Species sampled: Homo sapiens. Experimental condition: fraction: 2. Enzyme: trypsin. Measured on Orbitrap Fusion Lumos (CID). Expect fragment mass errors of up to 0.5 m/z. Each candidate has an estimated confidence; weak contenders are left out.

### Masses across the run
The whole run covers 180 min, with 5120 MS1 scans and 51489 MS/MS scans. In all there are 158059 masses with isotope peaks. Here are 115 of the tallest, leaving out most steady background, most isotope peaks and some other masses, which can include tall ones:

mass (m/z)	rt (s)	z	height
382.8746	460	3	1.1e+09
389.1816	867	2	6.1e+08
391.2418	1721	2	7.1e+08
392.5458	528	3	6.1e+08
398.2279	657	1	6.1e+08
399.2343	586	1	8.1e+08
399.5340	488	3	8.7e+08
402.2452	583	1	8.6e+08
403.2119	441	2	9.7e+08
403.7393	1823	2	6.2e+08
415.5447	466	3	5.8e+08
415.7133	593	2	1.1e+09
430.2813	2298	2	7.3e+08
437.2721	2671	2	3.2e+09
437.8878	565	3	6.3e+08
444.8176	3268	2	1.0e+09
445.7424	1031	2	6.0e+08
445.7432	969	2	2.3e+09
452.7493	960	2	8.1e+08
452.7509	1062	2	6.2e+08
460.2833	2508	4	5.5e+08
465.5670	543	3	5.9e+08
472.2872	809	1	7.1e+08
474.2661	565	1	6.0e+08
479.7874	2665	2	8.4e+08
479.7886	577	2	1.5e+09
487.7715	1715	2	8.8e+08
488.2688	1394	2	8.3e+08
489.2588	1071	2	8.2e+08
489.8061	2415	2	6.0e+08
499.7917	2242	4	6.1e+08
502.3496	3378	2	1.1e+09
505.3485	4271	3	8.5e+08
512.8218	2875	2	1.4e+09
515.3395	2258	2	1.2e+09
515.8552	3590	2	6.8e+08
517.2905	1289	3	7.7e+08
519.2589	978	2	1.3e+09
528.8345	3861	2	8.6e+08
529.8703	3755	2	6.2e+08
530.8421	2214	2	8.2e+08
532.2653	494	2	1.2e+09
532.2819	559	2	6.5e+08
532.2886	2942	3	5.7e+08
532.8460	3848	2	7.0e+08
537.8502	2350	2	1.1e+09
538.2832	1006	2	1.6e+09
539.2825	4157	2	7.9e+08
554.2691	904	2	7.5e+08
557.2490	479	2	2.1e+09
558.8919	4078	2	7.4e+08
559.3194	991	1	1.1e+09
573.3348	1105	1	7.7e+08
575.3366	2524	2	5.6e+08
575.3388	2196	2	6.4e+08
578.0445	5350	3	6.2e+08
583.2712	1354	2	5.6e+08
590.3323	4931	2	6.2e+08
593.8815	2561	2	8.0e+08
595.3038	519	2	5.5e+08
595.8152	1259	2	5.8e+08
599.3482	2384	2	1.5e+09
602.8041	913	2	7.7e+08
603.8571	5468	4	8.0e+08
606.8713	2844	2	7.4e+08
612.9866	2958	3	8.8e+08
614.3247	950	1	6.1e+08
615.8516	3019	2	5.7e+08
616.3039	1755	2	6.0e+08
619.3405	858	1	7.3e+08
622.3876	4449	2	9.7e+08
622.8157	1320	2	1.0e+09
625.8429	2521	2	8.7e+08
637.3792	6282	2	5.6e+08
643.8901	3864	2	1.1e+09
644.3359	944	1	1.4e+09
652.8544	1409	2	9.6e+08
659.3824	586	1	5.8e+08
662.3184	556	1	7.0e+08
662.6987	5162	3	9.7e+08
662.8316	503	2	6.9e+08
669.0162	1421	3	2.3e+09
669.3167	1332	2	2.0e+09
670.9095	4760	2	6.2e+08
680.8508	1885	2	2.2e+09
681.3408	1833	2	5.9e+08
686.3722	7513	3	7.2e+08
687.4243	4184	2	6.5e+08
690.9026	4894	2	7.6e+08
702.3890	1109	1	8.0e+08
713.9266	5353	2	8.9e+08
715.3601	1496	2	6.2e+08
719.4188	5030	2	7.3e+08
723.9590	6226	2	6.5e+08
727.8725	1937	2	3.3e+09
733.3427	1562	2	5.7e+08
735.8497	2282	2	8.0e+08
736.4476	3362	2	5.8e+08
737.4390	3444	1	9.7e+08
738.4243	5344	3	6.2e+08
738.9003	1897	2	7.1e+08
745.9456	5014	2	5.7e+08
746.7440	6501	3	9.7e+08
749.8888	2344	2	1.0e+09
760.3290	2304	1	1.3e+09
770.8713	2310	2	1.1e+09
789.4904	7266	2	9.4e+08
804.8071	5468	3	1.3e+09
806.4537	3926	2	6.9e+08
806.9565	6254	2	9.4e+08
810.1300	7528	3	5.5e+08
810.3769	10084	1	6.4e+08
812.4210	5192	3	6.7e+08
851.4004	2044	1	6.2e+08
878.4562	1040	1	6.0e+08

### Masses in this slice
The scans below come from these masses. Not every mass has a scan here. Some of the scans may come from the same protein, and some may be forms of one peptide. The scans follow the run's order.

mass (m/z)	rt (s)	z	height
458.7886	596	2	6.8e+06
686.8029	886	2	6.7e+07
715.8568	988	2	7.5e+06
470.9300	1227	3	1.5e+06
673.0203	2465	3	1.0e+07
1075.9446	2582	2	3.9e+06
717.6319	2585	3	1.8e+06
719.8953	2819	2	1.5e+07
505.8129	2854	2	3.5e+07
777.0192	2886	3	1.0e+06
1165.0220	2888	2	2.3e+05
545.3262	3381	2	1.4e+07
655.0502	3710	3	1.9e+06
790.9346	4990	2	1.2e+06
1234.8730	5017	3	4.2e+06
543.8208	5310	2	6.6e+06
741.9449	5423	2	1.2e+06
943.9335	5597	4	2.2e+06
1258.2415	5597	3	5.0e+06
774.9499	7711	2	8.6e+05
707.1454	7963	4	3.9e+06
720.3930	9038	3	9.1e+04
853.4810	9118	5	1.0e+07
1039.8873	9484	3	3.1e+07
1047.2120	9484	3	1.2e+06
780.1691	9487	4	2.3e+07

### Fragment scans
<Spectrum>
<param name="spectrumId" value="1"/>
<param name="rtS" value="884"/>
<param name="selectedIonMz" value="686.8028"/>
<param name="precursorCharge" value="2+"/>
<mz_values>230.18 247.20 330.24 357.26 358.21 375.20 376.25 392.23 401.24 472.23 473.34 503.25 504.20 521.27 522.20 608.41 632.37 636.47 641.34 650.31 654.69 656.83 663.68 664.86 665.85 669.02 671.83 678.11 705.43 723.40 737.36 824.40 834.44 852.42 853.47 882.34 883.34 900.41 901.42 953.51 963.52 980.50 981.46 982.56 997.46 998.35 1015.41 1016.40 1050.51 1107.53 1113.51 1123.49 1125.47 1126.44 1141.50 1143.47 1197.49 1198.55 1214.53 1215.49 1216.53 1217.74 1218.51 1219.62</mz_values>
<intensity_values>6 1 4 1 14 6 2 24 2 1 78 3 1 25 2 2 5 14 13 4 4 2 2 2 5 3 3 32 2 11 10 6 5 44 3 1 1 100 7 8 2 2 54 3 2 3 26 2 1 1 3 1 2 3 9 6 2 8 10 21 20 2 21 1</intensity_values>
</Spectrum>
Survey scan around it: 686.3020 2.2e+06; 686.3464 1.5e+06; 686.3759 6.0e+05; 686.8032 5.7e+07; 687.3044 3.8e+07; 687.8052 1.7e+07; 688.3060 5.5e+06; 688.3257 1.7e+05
Best hit: [TMT6plex]-QDYSEEC[Carbamidomethyl]GR (0.99)
Protein: Phostensin (PPP1R18, Q6NYC8)
Assignments:
330.24  a1
358.21  b1
375.20  y3-NH3
376.25  y3-NH3+i
392.23  y3
473.34  b2
503.25  y4-H2O
521.27  y4
522.20  y4+i
608.41  a3
632.37  y5-H2O
636.47  b3
650.31  y5
678.11  p-H2O²⁺
705.43  b4-H2O
723.40  b4
737.36  y6
824.40  a5
834.44  b5-H2O
852.42  b5
853.47  b5+i
900.41  y7
901.42  y7+i
953.51  a6
963.52  b6-H2O
981.46  b6
982.56  b6+i
997.46  y8-H2O
998.35  y8-NH3
1015.41  y8
1016.40  y8+i
1113.51  a7
1123.49  b7-H2O
1141.50  b7
1198.55  b8

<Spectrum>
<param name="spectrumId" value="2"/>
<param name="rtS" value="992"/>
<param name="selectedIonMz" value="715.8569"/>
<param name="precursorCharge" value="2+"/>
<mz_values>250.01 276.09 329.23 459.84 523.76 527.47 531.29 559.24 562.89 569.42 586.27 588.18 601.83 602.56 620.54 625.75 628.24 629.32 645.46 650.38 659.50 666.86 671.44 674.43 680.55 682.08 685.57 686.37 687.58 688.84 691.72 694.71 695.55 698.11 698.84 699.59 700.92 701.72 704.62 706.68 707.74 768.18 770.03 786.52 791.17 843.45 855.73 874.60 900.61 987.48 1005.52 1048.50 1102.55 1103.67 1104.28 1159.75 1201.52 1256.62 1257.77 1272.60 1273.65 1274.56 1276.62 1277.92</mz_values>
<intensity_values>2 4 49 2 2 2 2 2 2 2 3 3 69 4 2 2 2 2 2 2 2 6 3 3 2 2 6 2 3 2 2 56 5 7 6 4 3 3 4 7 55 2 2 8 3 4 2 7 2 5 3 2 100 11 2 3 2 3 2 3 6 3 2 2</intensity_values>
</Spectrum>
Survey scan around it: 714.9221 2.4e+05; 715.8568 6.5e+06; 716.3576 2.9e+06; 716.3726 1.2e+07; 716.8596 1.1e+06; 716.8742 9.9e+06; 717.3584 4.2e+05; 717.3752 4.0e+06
Best hit: [Acetyl]-ADK[TMT6plex]EAGGSDGPR (0.99)
Protein: Heat shock 70 kDa protein 12A (HSPA12A, O43301)
Assignments:
329.23  y3
531.29  y5
586.27  b3
588.18  y6
601.83  y10²⁺
659.50  y11²⁺
707.74  p-NH3²⁺
786.52  b5
843.45  b6
987.48  b8
1102.55  b9
1103.67  b9+i
1256.62  b11
1257.77  b11+i

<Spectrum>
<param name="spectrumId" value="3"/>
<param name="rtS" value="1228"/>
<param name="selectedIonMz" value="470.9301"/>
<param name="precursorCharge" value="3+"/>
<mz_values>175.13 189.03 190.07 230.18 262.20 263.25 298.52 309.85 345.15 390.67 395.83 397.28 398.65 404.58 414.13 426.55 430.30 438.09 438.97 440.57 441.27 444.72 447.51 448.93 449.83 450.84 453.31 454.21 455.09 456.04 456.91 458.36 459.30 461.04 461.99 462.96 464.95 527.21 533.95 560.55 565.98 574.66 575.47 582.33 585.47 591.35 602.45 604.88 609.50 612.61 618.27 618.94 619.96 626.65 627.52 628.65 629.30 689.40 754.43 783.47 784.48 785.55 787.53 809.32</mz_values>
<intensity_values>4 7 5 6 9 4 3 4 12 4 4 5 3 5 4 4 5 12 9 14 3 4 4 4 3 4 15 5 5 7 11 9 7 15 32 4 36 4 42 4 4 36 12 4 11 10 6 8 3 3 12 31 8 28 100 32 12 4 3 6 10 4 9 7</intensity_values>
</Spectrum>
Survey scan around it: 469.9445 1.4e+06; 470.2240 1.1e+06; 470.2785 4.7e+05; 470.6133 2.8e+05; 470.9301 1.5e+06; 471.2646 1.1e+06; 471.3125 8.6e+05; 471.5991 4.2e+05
Best hit: [TMT6plex]-DIC[Carbamidomethyl]SSSK[TMT6plex]R (0.90)
Protein: Sp110 nuclear body protein (SP110, Q9HB58)
Assignments:
175.13  y1
345.15  b1
430.30  a2
440.57  b6²⁺
458.36  b2
464.95  p-H2O³⁺
533.95  y7²⁺
618.27  b3
618.94  b7²⁺

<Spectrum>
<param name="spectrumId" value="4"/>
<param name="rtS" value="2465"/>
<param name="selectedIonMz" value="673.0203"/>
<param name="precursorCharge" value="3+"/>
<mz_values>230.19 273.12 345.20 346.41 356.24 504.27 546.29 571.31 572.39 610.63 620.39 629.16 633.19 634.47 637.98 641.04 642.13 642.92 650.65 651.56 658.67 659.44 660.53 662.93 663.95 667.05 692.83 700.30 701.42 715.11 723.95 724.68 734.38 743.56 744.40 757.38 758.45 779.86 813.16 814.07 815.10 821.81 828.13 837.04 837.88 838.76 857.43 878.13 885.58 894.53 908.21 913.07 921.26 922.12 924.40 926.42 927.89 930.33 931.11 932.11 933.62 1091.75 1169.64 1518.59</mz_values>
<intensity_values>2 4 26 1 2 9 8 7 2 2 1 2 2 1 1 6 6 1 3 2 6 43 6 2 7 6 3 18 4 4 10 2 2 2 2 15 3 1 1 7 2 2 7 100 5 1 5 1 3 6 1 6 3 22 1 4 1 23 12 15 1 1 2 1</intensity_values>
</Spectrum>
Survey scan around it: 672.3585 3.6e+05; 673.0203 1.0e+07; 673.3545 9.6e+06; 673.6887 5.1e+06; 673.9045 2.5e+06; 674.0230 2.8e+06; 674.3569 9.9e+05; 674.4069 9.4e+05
Best hit: [TMT6plex]-DPEEPEK[TMT6plex]TELSER (0.99)
Protein: Peptidylprolyl isomerase domain and WD repeat-containing protein 1 (PPWD1, Q96BP3)
Assignments:
345.20  b1
504.27  y4
546.29  y7²⁺
571.31  b3
572.39  b3+i
659.44  y9²⁺
667.05  p-H2O³⁺
692.83  b8²⁺
700.30  b4
701.42  b4+i
715.11  y10-H2O²⁺
723.95  y10²⁺
734.38  y6
757.38  b9²⁺
814.07  b10²⁺
828.13  y12-H2O²⁺
837.04  y12²⁺
857.43  b11²⁺
913.07  b12-H2O²⁺
922.12  b12²⁺
926.42  b6

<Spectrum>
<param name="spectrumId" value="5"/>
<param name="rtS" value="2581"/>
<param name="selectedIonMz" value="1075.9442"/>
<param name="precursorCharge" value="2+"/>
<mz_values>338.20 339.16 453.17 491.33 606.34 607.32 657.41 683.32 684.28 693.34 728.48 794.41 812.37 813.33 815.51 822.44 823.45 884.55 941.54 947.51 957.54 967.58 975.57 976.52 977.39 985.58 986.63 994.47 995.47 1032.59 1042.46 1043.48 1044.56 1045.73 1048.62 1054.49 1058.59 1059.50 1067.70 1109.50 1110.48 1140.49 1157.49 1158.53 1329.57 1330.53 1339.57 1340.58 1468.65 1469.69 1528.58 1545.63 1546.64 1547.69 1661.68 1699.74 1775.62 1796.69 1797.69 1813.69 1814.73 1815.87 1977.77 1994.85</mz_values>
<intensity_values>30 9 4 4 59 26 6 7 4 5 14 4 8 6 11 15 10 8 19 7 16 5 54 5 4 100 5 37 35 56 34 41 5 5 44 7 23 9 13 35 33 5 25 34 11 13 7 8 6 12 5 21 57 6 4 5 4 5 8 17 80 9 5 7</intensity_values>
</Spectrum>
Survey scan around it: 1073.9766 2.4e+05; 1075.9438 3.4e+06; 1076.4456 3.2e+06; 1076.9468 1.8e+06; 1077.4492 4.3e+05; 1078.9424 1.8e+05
Best hit: [TMT6plex]-FNDSEGDDTEETEDYR (0.99)
Protein: Bcl-2-associated transcription factor 1 (BCLAF1, Q9NYF8)
Assignments:
338.20  y2
453.17  y3
491.33  b2
606.34  b3
607.32  b3+i
683.32  y5
693.34  b4
812.37  y6
822.44  b5
941.54  y7
994.47  b7
1042.46  y8
1109.50  b8
1140.49  y9-NH3
1157.49  y9
1329.57  y11
1339.57  b10
1468.65  b11
1528.58  y13-NH3
1545.63  y13
1796.69  b14-NH3
1813.69  b14

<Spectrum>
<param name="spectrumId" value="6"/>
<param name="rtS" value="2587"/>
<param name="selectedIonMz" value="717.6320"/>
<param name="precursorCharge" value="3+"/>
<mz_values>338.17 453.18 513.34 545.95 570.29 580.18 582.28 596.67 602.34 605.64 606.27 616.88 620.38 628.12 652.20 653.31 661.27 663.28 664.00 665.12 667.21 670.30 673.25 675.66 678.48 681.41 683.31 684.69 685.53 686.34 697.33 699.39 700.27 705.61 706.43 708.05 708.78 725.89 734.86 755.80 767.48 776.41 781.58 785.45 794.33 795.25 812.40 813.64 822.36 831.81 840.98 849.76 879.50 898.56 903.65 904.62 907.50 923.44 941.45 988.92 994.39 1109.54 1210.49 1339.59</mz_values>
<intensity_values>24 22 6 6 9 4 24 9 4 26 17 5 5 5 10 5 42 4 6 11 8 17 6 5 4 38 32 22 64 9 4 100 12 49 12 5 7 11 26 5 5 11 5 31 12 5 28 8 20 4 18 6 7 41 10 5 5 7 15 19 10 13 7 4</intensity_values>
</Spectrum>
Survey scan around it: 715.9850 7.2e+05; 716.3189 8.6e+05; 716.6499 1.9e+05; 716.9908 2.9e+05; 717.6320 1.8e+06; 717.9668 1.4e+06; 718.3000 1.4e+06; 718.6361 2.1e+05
The same neutral mass as scan 5, at another charge and at about the same time. The peaks in common include scan 5's b7, b8, b10, y2, y3, y5, y6 and y7.
Best hit: [TMT6plex]-FNDSEGDDTEETEDYR (0.99)
Protein: Bcl-2-associated transcription factor 1 (BCLAF1, Q9NYF8)
Assignments:
338.17  y2
453.18  y3
570.29  y9-H2O²⁺
582.28  y4
596.67  b9-H2O²⁺
605.64  b9²⁺
606.27  b3
661.27  b10-H2O²⁺
670.30  b10²⁺
683.31  y5
725.89  b11-H2O²⁺
734.86  b11²⁺
776.41  b12-H2O²⁺
785.45  b12²⁺
794.33  y6-H2O
795.25  y6-H2O+i
812.40  y6
822.36  b5
840.98  b13-H2O²⁺
849.76  b13²⁺
879.50  b6
898.56  b14-H2O²⁺
907.50  b14²⁺
923.44  y7-H2O
941.45  y7
988.92  b15²⁺
994.39  b7
1109.54  b8
1210.49  b9
1339.59  b10

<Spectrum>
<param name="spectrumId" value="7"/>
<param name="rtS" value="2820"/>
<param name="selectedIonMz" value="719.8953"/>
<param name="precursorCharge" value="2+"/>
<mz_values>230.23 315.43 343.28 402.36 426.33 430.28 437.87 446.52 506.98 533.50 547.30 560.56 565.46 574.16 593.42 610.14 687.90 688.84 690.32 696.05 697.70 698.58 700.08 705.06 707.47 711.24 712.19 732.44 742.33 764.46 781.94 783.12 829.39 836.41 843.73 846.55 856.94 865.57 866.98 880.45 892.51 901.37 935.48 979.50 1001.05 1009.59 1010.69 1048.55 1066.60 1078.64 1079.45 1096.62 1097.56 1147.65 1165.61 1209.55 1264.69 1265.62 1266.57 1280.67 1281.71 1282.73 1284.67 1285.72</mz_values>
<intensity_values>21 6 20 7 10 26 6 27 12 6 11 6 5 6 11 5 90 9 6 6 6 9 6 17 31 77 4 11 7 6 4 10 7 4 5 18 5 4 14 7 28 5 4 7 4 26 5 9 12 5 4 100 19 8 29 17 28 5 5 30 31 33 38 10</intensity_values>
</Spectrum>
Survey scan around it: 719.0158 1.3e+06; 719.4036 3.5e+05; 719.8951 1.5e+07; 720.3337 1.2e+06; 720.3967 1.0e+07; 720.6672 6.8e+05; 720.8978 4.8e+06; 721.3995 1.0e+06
Best hit: [TMT6plex]-LSYNGQSSVVR (0.99)
Protein: Pseudouridylate synthase RPUSD2 (RPUSD2, Q8IZ73)
Assignments:
315.43  a1
343.28  b1
402.36  a2
430.28  b2
547.30  y5
565.46  a3
593.42  b3
690.32  b4-NH3
707.47  b4
711.24  p-H2O²⁺
732.44  y7
764.46  b5
829.39  y8-NH3
846.55  y8
892.51  b6
979.50  b7
1009.59  y9
1010.69  y9+i
1048.55  b8-H2O
1066.60  b8
1078.64  y10-H2O
1096.62  y10
1097.56  y10+i
1147.65  b9-H2O
1165.61  b9
1264.69  b10
1265.62  b10+i

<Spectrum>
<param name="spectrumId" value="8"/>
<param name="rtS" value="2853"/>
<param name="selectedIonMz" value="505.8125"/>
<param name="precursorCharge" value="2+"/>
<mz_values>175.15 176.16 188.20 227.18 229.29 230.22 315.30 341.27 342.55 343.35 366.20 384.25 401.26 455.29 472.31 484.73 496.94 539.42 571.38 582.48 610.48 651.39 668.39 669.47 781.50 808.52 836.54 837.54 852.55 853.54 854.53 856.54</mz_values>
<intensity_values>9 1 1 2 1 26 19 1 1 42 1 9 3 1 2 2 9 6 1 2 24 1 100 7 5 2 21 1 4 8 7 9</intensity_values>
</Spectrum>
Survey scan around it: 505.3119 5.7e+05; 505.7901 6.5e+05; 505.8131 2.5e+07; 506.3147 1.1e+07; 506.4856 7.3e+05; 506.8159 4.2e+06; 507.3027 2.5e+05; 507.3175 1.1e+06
Best hit: [TMT6plex]-LPVAPER (0.98)
Protein: Segment polarity protein dishevelled homolog DVL-1 (DVL1, O14640) (or a close relative)
Assignments:
175.15  y1
315.30  a1
343.35  b1
384.25  y3-NH3
401.26  y3
472.31  y4
496.94  p-H2O²⁺
539.42  b3
610.48  b4
668.39  y6
669.47  y6+i
836.54  b6
837.54  b6+i

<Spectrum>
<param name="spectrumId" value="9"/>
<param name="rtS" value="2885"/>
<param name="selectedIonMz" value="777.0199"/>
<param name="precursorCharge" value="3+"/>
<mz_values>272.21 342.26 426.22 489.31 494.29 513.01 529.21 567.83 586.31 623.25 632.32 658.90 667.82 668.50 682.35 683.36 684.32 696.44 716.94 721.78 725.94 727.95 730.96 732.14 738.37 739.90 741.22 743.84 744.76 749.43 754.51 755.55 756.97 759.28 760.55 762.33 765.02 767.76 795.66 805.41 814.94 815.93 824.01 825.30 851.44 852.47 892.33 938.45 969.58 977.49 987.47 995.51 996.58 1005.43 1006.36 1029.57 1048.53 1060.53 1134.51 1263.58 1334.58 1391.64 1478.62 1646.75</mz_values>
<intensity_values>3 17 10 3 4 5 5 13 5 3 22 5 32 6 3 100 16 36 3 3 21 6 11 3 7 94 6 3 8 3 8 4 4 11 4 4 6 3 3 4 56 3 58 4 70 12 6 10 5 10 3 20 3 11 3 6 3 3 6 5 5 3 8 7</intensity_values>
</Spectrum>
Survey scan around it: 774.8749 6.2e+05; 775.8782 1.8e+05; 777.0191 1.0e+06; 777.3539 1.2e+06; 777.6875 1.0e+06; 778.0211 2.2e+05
Best hit: [TMT6plex]-SEDEDSLEEAGSPAPGPC[Carbamidomethyl]PR (0.99)
Protein: Kelch domain-containing protein 4 (KLHDC4, Q8TBB5)
Assignments:
272.21  y2
342.26  y6²⁺
426.22  y8²⁺
489.31  y10-H2O²⁺
529.21  y4
567.83  b8²⁺
586.31  y5
632.32  b9²⁺
658.90  b10-H2O²⁺
667.82  b10²⁺
683.36  y6
684.32  y6+i
696.44  b11²⁺
730.96  b12-H2O²⁺
739.90  b12²⁺
754.51  y7 or y15-NH3²⁺
805.41  b5
814.94  b14-H2O²⁺
824.01  b14²⁺
851.44  y8
852.47  y8+i
892.33  b6
938.45  y9
977.49  a7 or y10-H2O
987.47  b7-H2O
995.51  y10
996.58  y10+i
1005.43  b7
1006.36  b7+i
1029.57  b18²⁺
1048.53  y11-H2O
1134.51  b8
1263.58  b9
1334.58  b10
1391.64  b11
1478.62  b12
1646.75  b14

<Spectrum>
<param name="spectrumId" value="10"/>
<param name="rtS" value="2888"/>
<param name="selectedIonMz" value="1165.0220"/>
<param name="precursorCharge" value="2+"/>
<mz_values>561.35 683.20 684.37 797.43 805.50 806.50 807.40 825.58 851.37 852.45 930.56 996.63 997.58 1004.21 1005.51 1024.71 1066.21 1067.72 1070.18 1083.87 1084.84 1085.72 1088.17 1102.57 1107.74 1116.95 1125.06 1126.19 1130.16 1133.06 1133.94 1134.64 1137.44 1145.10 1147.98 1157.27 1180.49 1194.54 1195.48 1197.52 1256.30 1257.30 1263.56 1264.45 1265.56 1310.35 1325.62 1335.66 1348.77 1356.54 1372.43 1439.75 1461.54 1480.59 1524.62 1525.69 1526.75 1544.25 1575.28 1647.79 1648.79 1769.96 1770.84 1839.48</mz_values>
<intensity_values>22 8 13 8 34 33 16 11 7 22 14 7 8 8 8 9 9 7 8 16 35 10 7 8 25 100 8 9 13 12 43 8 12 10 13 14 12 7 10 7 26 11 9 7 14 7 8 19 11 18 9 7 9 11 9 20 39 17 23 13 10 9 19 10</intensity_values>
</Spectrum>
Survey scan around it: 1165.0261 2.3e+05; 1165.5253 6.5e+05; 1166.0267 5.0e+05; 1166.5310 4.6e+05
The same neutral mass as scan 9, in a different charge state and at about the same time. Recurring here: scan 9's b5, b7, b8, b9, y6 and y8.
Best hit: [TMT6plex]-SEDEDSLEEAGSPAPGPC[Carbamidomethyl]PR (0.90)
Protein: Kelch domain-containing protein 4 (KLHDC4, Q8TBB5)
Assignments:
561.35  b3
683.20  y6
805.50  b5
851.37  y8
1005.51  b7
1134.64  b8
1195.48  y12
1263.56  b9
1264.45  b9+i
1524.62  y15

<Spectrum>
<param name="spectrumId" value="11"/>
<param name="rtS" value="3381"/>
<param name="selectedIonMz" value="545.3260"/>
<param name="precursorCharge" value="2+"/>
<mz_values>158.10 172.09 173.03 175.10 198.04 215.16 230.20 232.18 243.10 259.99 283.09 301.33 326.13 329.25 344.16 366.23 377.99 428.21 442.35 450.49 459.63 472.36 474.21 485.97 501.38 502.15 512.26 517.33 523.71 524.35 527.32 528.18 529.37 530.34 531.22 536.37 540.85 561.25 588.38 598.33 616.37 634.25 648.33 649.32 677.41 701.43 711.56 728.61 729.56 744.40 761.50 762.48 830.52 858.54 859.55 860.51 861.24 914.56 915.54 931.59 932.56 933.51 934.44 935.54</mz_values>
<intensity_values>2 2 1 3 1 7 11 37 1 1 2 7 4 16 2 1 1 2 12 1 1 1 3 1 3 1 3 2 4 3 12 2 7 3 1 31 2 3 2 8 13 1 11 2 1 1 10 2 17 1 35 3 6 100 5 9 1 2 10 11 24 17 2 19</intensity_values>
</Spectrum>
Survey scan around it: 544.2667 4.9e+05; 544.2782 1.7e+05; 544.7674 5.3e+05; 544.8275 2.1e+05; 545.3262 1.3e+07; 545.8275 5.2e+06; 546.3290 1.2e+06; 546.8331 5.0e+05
Best hit: [TMT6plex]-VLSSIEGR (0.99)
Protein: Mitotic checkpoint protein BUB3 (BUB3, O43684)
Assignments:
158.10  y1-NH3
175.10  y1
215.16  y2-NH3
232.18  y2
301.33  a1
329.25  b1
344.16  y3-NH3
442.35  b2
474.21  y4
501.38  a3
529.37  b3
530.34  b3+i
536.37  p-H2O²⁺
561.25  y5
598.33  b4-H2O
616.37  b4
648.33  y6
649.32  y6+i
711.56  b5-H2O
729.56  b5
761.50  y7
762.48  y7+i
830.52  a6
858.54  b6
859.55  b6+i
915.54  b7

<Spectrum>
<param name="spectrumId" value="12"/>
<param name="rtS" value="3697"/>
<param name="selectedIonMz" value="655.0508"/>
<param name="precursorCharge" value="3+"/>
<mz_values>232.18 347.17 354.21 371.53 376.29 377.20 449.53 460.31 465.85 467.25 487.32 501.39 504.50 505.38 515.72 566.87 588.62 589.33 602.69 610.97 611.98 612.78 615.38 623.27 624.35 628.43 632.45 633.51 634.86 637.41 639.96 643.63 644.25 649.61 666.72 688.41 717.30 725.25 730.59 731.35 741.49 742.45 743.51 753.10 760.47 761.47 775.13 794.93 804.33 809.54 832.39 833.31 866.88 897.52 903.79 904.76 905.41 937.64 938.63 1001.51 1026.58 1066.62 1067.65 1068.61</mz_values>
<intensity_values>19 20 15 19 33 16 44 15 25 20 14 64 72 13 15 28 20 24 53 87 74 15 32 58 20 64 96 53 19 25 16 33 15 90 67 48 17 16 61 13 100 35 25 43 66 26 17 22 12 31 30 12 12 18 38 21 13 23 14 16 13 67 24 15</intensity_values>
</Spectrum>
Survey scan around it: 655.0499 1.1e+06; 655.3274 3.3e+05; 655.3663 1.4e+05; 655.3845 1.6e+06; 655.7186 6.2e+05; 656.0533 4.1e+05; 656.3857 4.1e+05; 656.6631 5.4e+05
Best hit: [TMT6plex]-GEVLLPVEHQQQK[TMT6plex] (0.99)
Protein: Involucrin (IVL, P07476)
Assignments:
376.29  y1
449.53  y5²⁺
460.31  b7-H2O²⁺
487.32  a3 or y2-NH3
504.50  y2
505.38  y2+i
602.69  b9²⁺
628.43  b4
632.45  y3
633.51  y3+i
666.72  b10²⁺
725.25  y10²⁺
730.59  b11²⁺
741.49  b5
742.45  b5+i
760.47  y4
761.47  y4+i
794.93  b12²⁺
897.52  y5
937.64  b7
938.63  b7+i
1026.58  y6
1066.62  b8
1067.65  b8+i

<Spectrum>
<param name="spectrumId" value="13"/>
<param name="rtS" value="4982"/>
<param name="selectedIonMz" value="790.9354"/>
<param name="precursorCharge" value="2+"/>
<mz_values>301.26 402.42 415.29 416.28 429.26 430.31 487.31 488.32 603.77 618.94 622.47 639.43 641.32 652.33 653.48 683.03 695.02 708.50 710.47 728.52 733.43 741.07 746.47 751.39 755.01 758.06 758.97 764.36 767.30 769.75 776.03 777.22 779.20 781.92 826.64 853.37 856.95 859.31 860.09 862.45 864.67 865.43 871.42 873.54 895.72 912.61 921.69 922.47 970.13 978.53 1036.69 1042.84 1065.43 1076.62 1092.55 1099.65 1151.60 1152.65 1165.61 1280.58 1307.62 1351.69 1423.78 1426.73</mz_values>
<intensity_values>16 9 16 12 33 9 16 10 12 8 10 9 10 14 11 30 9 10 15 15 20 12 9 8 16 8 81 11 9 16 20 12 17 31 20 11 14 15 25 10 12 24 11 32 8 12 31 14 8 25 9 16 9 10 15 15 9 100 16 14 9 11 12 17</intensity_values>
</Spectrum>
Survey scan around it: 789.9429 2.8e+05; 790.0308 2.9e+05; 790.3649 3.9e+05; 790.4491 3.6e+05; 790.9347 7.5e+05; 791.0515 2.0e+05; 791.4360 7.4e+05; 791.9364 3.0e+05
Best hit: [TMT6plex]-AQPLAYYEAAVR (0.99)
Protein: Pseudouridylate synthase RPUSD2 (RPUSD2, Q8IZ73)
Assignments:
301.26  b1
416.28  y4
429.26  b2
430.31  b2+i
622.47  b4-NH3
639.43  b4
708.50  y6
710.47  b5
781.92  p-H2O²⁺
871.42  y7
873.54  b6
1036.69  b7
1152.65  y10
1165.61  b8
1280.58  y11
1307.62  b10

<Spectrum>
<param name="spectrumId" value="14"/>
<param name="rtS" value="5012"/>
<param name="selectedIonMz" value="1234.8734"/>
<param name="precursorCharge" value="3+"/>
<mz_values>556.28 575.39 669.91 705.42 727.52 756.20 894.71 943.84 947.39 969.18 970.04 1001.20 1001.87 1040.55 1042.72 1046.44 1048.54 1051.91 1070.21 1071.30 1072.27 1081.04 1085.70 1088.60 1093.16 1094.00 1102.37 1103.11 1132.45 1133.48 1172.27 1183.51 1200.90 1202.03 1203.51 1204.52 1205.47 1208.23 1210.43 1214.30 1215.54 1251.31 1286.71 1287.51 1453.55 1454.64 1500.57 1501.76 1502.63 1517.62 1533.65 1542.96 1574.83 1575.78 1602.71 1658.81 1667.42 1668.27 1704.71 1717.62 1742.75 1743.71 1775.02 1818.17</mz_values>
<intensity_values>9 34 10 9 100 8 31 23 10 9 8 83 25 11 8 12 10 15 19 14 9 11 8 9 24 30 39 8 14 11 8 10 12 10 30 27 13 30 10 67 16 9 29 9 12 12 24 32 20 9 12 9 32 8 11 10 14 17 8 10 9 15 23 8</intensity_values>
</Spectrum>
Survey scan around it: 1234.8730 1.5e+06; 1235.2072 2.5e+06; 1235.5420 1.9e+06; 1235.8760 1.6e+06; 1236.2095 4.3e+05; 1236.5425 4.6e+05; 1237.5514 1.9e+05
Best hit: [TMT6plex]-TEDSIRDYEDGM[Oxidation]EVDTTPTVAGQFEDADVDH (0.99)
Protein: Methylosome subunit pICln (CLNS1A, P54105)
Assignments:
556.28  y5
575.39  b3
669.91  b9²⁺
727.52  b10²⁺
756.20  b11²⁺
947.39  y8
1001.20  b15²⁺
1046.44  b7
1051.91  b16²⁺
1093.16  b17-H2O²⁺
1102.37  b17²⁺
1132.45  y10
1133.48  y10+i
1200.90  b19²⁺
1203.51  y11
1204.52  y11+i
1453.55  b10
1454.64  b10+i
1500.57  y14
1667.42  b28²⁺

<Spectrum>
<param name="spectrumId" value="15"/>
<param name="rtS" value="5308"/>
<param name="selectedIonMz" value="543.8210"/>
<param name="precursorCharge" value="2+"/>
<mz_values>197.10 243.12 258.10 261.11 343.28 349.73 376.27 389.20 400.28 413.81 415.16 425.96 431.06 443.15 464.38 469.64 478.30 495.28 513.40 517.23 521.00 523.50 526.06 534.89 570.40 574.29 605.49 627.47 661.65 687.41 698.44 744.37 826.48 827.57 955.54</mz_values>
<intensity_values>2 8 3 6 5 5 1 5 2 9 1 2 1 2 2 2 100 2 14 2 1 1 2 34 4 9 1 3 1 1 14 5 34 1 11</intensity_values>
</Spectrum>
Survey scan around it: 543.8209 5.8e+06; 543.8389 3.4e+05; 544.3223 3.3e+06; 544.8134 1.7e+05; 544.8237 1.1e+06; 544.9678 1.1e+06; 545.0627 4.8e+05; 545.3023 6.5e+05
Best hit: [TMT6plex]-LGIGGAQEL (0.99)
Protein: Phostensin (PPP1R18, Q6NYC8)
Assignments:
243.12  y2-H2O
261.11  y2
343.28  b1
389.20  y3
400.28  b2
513.40  b3
517.23  y5
534.89  p-H2O²⁺
570.40  b4
574.29  y6
627.47  b5
698.44  b6
744.37  y8
826.48  b7
827.57  b7+i
955.54  b8

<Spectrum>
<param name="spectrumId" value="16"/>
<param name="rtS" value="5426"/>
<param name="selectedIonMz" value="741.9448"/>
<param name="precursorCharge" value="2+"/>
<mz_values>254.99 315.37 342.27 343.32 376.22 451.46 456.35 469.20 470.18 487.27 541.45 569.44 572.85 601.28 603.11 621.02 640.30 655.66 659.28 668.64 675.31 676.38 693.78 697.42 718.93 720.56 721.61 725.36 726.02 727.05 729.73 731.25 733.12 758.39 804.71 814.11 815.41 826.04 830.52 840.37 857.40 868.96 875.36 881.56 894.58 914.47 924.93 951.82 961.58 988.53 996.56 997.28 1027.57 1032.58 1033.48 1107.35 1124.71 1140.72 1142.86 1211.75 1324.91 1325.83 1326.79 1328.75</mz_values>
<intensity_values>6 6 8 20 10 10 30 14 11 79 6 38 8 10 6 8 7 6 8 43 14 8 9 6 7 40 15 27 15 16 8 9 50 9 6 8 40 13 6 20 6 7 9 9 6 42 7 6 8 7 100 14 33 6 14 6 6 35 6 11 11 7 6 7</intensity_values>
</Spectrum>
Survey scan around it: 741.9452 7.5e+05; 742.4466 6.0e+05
Best hit: [TMT6plex]-LLLVGGVDQSPR (0.99)
Protein: DNA replication licensing factor MCM7 (MCM7, P33993)
Assignments:
315.37  a1
343.32  b1
456.35  b2
469.20  y4-H2O
487.27  y4
541.45  a3
569.44  b3
668.64  b4
733.12  p-H2O²⁺
758.39  y7
815.41  y8
881.56  b7
914.47  y9
996.56  b8
1027.57  y10
1124.71  b9
1140.72  y11
1211.75  b10

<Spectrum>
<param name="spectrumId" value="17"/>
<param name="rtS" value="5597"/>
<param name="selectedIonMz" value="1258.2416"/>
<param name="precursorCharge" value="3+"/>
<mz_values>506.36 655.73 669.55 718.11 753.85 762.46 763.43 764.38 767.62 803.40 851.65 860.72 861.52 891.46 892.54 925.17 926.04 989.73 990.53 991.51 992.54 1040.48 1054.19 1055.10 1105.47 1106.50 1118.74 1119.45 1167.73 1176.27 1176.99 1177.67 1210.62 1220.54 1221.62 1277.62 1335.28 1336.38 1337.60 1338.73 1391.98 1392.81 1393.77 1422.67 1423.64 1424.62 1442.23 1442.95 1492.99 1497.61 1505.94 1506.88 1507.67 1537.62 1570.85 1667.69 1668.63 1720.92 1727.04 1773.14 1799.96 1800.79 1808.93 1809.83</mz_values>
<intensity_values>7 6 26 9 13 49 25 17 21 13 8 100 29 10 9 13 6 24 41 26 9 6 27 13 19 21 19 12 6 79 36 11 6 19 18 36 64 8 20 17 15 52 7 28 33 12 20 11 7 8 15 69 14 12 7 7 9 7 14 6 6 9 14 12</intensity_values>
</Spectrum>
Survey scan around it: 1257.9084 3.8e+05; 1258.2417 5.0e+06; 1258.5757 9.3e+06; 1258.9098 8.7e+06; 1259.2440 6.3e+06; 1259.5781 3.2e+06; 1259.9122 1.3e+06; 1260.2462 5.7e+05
Best hit: [TMT6plex]-FEEESK[TMT6plex]EPVADEEEEDSDDDVEPITEFR (0.99)
Protein: Methylosome subunit pICln (CLNS1A, P54105)
Assignments:
506.36  b2
669.55  b7²⁺
718.11  b8²⁺
762.46  y6
763.43  y6+i
767.62  b9²⁺
803.40  b10²⁺
860.72  b11²⁺
891.46  y7
925.17  b12²⁺
989.73  b13²⁺
990.53  y8
991.51  y8+i
1054.19  b14²⁺
1105.47  y9
1118.74  b15²⁺
1176.27  b16²⁺
1210.62  b17-H2O²⁺
1220.54  y10
1221.62  y10+i
1337.60  b7
1338.73  b7+i
1391.98  b20²⁺
1422.67  y12
1537.62  y13
1799.96  b27²⁺

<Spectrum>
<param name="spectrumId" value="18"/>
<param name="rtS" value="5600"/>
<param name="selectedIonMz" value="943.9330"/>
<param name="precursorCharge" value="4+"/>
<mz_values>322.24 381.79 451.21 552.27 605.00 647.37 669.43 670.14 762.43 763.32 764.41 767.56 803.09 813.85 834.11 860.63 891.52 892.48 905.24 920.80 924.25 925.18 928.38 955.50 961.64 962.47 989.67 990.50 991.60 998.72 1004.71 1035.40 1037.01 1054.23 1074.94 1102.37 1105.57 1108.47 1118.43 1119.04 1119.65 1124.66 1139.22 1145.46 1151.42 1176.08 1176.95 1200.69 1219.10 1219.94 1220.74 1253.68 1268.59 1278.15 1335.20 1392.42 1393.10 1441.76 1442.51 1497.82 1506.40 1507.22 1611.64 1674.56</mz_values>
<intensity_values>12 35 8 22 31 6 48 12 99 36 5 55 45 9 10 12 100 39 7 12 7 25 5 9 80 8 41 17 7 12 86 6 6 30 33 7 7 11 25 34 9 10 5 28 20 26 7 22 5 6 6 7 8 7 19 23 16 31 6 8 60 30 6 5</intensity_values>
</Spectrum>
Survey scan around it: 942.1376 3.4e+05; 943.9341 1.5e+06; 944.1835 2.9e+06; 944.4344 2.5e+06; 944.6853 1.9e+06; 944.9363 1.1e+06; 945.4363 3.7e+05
The same neutral mass as scan 17, in a different charge state and at about the same time. Shared peaks include that scan's b14²⁺, b15²⁺, b16²⁺, b20²⁺, y6, y7, y9 and y10.
Best hit: [TMT6plex]-FEEESK[TMT6plex]EPVADEEEEDSDDDVEPITEFR (0.99)
Protein: Methylosome subunit pICln (CLNS1A, P54105)
Assignments:
322.24  y2
381.79  y6²⁺
451.21  y3
552.27  y4
605.00  b6²⁺
647.37  y5-H2O
669.43  b7²⁺
762.43  y6
763.32  y6+i
767.56  b9²⁺
803.09  b10²⁺
834.11  y14²⁺
860.63  b11²⁺
891.52  y7
892.48  y7+i
925.18  b12²⁺
989.67  b13²⁺
1054.23  b14²⁺
1105.57  y9
1118.43  b15²⁺
1176.08  b16²⁺
1219.94  b17²⁺
1220.74  y10
1392.42  b20²⁺
1441.76  b21²⁺
1506.40  b22²⁺
1611.64  b24²⁺

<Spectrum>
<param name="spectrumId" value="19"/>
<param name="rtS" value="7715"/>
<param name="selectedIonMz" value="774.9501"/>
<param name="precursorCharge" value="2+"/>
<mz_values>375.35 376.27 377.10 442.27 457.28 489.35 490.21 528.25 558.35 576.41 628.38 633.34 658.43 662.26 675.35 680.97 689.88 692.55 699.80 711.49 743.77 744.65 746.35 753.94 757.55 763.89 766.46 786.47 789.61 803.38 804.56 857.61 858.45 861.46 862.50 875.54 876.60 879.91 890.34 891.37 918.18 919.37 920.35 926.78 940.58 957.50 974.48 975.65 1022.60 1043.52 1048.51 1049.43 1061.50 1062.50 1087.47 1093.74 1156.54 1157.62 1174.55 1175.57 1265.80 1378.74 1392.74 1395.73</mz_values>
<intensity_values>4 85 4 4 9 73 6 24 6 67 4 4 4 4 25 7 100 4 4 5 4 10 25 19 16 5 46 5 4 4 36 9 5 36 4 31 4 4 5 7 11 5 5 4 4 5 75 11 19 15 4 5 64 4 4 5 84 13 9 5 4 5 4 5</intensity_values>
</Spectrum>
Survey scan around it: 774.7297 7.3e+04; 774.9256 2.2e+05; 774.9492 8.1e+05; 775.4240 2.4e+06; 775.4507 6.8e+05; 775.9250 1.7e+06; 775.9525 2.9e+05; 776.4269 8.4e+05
Best hit: [TMT6plex]-SALENIVFAVTR (0.90)
Protein: All trans-polyprenyl-diphosphate synthase PDSS2 (PDSS2, Q86YH6)
Assignments:
375.35  y3
576.41  y5-NH3
675.35  y6-NH3
692.55  y6
744.65  b5
857.61  b6
858.45  b6+i
1174.55  b9
1175.57  b9+i

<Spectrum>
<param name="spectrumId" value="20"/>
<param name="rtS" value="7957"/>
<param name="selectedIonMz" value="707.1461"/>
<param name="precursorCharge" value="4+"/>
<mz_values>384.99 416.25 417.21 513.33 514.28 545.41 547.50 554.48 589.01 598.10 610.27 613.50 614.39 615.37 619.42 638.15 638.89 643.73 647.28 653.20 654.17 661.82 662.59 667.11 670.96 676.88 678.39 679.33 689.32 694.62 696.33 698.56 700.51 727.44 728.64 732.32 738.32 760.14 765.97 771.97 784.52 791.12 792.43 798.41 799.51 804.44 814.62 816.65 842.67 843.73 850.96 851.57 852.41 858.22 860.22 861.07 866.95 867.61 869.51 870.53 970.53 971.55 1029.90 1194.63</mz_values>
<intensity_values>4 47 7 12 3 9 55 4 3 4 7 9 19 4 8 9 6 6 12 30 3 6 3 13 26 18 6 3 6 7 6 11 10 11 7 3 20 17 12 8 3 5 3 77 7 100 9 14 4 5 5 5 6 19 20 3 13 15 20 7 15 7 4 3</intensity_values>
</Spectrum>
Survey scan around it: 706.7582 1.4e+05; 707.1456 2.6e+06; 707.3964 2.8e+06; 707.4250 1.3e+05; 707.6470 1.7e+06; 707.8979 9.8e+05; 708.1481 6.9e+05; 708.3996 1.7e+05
Best hit: [TMT6plex]-ADPVRPIDPAAWLSHTAALTGALPR (0.99)
Protein: Segment polarity protein dishevelled homolog DVL-1 (DVL1, O14640)
Assignments:
416.25  b2
417.21  b2+i
513.33  y5 or b3
547.50  b8²⁺
614.39  y6
615.37  y6+i
619.42  b15³⁺
653.20  b16³⁺
667.11  b11²⁺
676.88  b17³⁺
700.51  b18³⁺
727.44  y7
728.64  y7+i
738.32  b19³⁺ or y14-H2O²⁺
760.14  b12²⁺
771.97  y22³⁺ or b20³⁺
798.41  y8
799.51  y8+i
804.44  y23³⁺
814.62  b22³⁺
816.65  b13²⁺
858.22  y17-H2O²⁺
860.22  b14²⁺
866.95  y17²⁺
869.51  y9
870.53  y9+i
970.53  y10
971.55  y10+i
1194.63  y12

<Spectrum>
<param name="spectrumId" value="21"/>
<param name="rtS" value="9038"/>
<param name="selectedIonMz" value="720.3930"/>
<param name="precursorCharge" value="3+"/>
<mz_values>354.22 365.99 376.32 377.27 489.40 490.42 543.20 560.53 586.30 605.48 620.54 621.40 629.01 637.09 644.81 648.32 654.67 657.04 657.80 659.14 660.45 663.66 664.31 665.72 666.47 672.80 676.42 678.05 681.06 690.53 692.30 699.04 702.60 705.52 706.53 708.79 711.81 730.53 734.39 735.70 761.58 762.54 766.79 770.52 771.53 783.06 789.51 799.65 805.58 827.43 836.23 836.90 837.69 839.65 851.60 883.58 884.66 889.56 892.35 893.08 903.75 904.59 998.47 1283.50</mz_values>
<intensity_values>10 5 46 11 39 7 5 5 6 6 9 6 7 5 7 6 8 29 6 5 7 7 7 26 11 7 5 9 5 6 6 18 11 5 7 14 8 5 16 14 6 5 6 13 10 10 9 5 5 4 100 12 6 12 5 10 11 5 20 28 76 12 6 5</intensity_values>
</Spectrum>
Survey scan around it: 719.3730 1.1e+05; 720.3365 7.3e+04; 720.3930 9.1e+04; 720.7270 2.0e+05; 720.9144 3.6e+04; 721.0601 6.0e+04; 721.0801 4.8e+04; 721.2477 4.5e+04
Best hit: [TMT6plex]-VFDVVNFDM[Oxidation]INMLK[TMT6plex] (0.99)
Protein: Peptidylprolyl isomerase domain and WD repeat-containing protein 1 (PPWD1, Q96BP3)
Assignments:
376.32  y1
377.27  y1+i
489.40  y2
490.42  y2+i
620.54  y3 or y8-NH3²⁺
629.01  y8²⁺
657.04  b9²⁺
690.53  b4
734.39  y4
735.70  y10²⁺
770.52  b11²⁺
789.51  b5
836.23  b12²⁺
883.58  b13-H2O²⁺
892.35  b13²⁺

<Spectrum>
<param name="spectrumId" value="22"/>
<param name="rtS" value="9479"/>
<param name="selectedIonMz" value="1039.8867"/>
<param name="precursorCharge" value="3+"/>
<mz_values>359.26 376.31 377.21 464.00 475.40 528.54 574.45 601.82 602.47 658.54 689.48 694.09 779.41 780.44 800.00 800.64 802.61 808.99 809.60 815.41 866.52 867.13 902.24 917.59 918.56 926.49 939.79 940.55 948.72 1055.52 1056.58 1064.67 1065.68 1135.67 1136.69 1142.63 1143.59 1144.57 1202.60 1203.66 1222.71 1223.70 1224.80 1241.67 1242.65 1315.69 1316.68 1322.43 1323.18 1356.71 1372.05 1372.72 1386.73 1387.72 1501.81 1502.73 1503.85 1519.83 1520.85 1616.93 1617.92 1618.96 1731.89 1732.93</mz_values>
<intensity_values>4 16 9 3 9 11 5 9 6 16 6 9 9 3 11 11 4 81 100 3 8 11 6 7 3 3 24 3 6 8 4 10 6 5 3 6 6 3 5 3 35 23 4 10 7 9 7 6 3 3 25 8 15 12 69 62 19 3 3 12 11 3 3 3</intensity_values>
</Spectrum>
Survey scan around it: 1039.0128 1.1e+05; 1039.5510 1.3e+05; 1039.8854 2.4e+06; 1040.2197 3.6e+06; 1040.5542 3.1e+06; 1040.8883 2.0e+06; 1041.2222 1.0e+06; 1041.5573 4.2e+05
Best hit: [TMT6plex]-EPPPEFEFIADPPSISAFDLDVVK[TMT6plex] (0.99)
Protein: Splicing factor 3A subunit 1 (SF3A1, Q15459)
Assignments:
359.26  b1
376.31  y1
475.40  y2
528.54  b7²⁺
574.45  y3
601.82  b8²⁺
658.54  b9²⁺
689.48  y4
694.09  b10²⁺
779.41  b5
780.44  b5+i
800.00  b12²⁺ or y13-H2O²⁺
802.61  y5
808.99  y13²⁺
866.52  y14²⁺
902.24  y15²⁺
917.59  y6
918.56  y6+i
926.49  b6
939.79  b15-H2O²⁺
948.72  b15²⁺
1055.52  b7
1056.58  b7+i
1064.67  y7
1065.68  y7+i
1135.67  y8
1136.69  y8+i
1202.60  b8
1203.66  b8+i
1222.71  y9
1223.70  y9+i
1315.69  b9
1316.68  b9+i
1372.05  b23²⁺
1386.73  b10
1387.72  b10+i
1501.81  b11
1502.73  b11+i
1519.83  y12
1520.85  y12+i
1616.93  y13
1617.92  y13+i
1731.89  y14
1732.93  y14+i

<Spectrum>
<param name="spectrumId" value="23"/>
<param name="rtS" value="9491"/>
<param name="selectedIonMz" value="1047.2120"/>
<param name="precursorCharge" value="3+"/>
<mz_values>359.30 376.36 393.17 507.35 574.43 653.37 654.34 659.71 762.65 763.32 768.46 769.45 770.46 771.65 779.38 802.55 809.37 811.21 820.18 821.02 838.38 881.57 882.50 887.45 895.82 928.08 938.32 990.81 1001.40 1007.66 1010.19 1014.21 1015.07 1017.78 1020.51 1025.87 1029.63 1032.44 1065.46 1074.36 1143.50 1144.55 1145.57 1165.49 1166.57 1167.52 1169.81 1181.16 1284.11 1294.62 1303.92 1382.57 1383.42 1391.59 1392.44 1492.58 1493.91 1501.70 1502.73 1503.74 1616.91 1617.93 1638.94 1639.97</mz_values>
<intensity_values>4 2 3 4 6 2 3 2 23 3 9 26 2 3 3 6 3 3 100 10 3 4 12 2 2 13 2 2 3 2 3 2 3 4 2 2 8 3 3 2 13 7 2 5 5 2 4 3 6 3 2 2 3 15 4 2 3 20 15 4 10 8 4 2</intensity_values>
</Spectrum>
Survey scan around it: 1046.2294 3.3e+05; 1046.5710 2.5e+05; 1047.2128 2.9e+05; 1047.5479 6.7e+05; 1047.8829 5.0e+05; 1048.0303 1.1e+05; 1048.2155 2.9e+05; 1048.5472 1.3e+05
Best hit: [TMT6plex]-EPPPEFEFIADPPSISAFDLDVVK[TMT6plex] plus a sodium ion in place of a proton (+21.982 Da), site not determined (0.40); something else (0.60)
Protein: Splicing factor 3A subunit 1 (SF3A1, Q15459), if the peptide is right
Assignments:
376.36  y1
574.43  y3
762.65  y12-H2O²⁺
771.65  y12²⁺
779.38  b5
802.55  y5
820.18  y13²⁺
1169.81  b19²⁺
1181.16  y19²⁺
1391.59  y23²⁺
1501.70  b11
1502.73  b11+i
1638.94  y13
1639.97  y13+i

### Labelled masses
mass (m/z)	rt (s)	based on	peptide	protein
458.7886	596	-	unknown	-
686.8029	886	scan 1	[TMT6plex]-QDYSEEC[Carbamidomethyl]GR	PPP1R18
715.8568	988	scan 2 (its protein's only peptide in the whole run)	[Acetyl]-ADK[TMT6plex]EAGGSDGPR	HSPA12A (rests on one peptide)
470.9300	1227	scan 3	[TMT6plex]-DIC[Carbamidomethyl]SSSK[TMT6plex]R	SP110
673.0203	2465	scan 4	[TMT6plex]-DPEEPEK[TMT6plex]TELSER	PPWD1
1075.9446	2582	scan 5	[TMT6plex]-FNDSEGDDTEETEDYR	BCLAF1
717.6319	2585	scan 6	[TMT6plex]-FNDSEGDDTEETEDYR	BCLAF1
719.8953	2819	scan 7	[TMT6plex]-LSYNGQSSVVR	RPUSD2
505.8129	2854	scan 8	[TMT6plex]-LPVAPER	DVL1 (or a close relative)
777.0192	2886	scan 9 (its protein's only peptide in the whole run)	[TMT6plex]-SEDEDSLEEAGSPAPGPC[Carbamidomethyl]PR	KLHDC4 (rests on one peptide)
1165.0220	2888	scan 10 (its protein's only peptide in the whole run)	[TMT6plex]-SEDEDSLEEAGSPAPGPC[Carbamidomethyl]PR	KLHDC4 (rests on one peptide)
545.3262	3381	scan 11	[TMT6plex]-VLSSIEGR	BUB3
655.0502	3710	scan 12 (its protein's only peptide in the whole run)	[TMT6plex]-GEVLLPVEHQQQK[TMT6plex]	IVL (rests on one peptide)
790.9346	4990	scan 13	[TMT6plex]-AQPLAYYEAAVR	RPUSD2
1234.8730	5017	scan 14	[TMT6plex]-TEDSIRDYEDGM[Oxidation]EVDTTPTVAGQFEDADVDH	CLNS1A
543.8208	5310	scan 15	[TMT6plex]-LGIGGAQEL	PPP1R18
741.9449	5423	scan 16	[TMT6plex]-LLLVGGVDQSPR	MCM7
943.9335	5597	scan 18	[TMT6plex]-FEEESK[TMT6plex]EPVADEEEEDSDDDVEPITEFR	CLNS1A
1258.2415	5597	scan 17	[TMT6plex]-FEEESK[TMT6plex]EPVADEEEEDSDDDVEPITEFR	CLNS1A
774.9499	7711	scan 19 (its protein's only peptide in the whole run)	[TMT6plex]-SALENIVFAVTR	PDSS2 (rests on one peptide)
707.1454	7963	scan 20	[TMT6plex]-ADPVRPIDPAAWLSHTAALTGALPR	DVL1
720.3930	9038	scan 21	[TMT6plex]-VFDVVNFDM[Oxidation]INMLK[TMT6plex]	PPWD1
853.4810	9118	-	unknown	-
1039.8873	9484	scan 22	[TMT6plex]-EPPPEFEFIADPPSISAFDLDVVK[TMT6plex]	SF3A1
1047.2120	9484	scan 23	[TMT6plex]-EPPPEFEFIADPPSISAFDLDVVK[TMT6plex] + a sodium ion in place of a proton (+21.982 Da) (site open) (only a guess)	SF3A1, if the peptide is right
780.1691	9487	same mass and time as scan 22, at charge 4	[TMT6plex]-EPPPEFEFIADPPSISAFDLDVVK[TMT6plex]	SF3A1

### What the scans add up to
- Scans 1 and 15: 2 peptides of Phostensin (PPP1R18, Q6NYC8). These scans cover residues 154-162 and 270-278 of its 613 residues.
- Scans 4 and 21: 2 peptides of Peptidylprolyl isomerase domain and WD repeat-containing protein 1 (PPWD1, Q96BP3). These scans cover residues 18-30 and 159-172 of its 646 residues.
- Scans 7 and 13: 2 peptides of Pseudouridylate synthase RPUSD2 (RPUSD2, Q8IZ73). These scans cover residues 172-183 and 351-361 of its 545 residues.
- Scans 8 and 20: 2 peptides of Segment polarity protein dishevelled homolog DVL-1 (DVL1, O14640). These scans cover residues 21-27 and 352-376 of its 695 residues. 1 of the peptides could also come from a close relative.
- Scans 14, 17 and 18: 2 peptides of Methylosome subunit pICln (CLNS1A, P54105). These scans cover residues 86-113 and 207-237 of its 237 residues.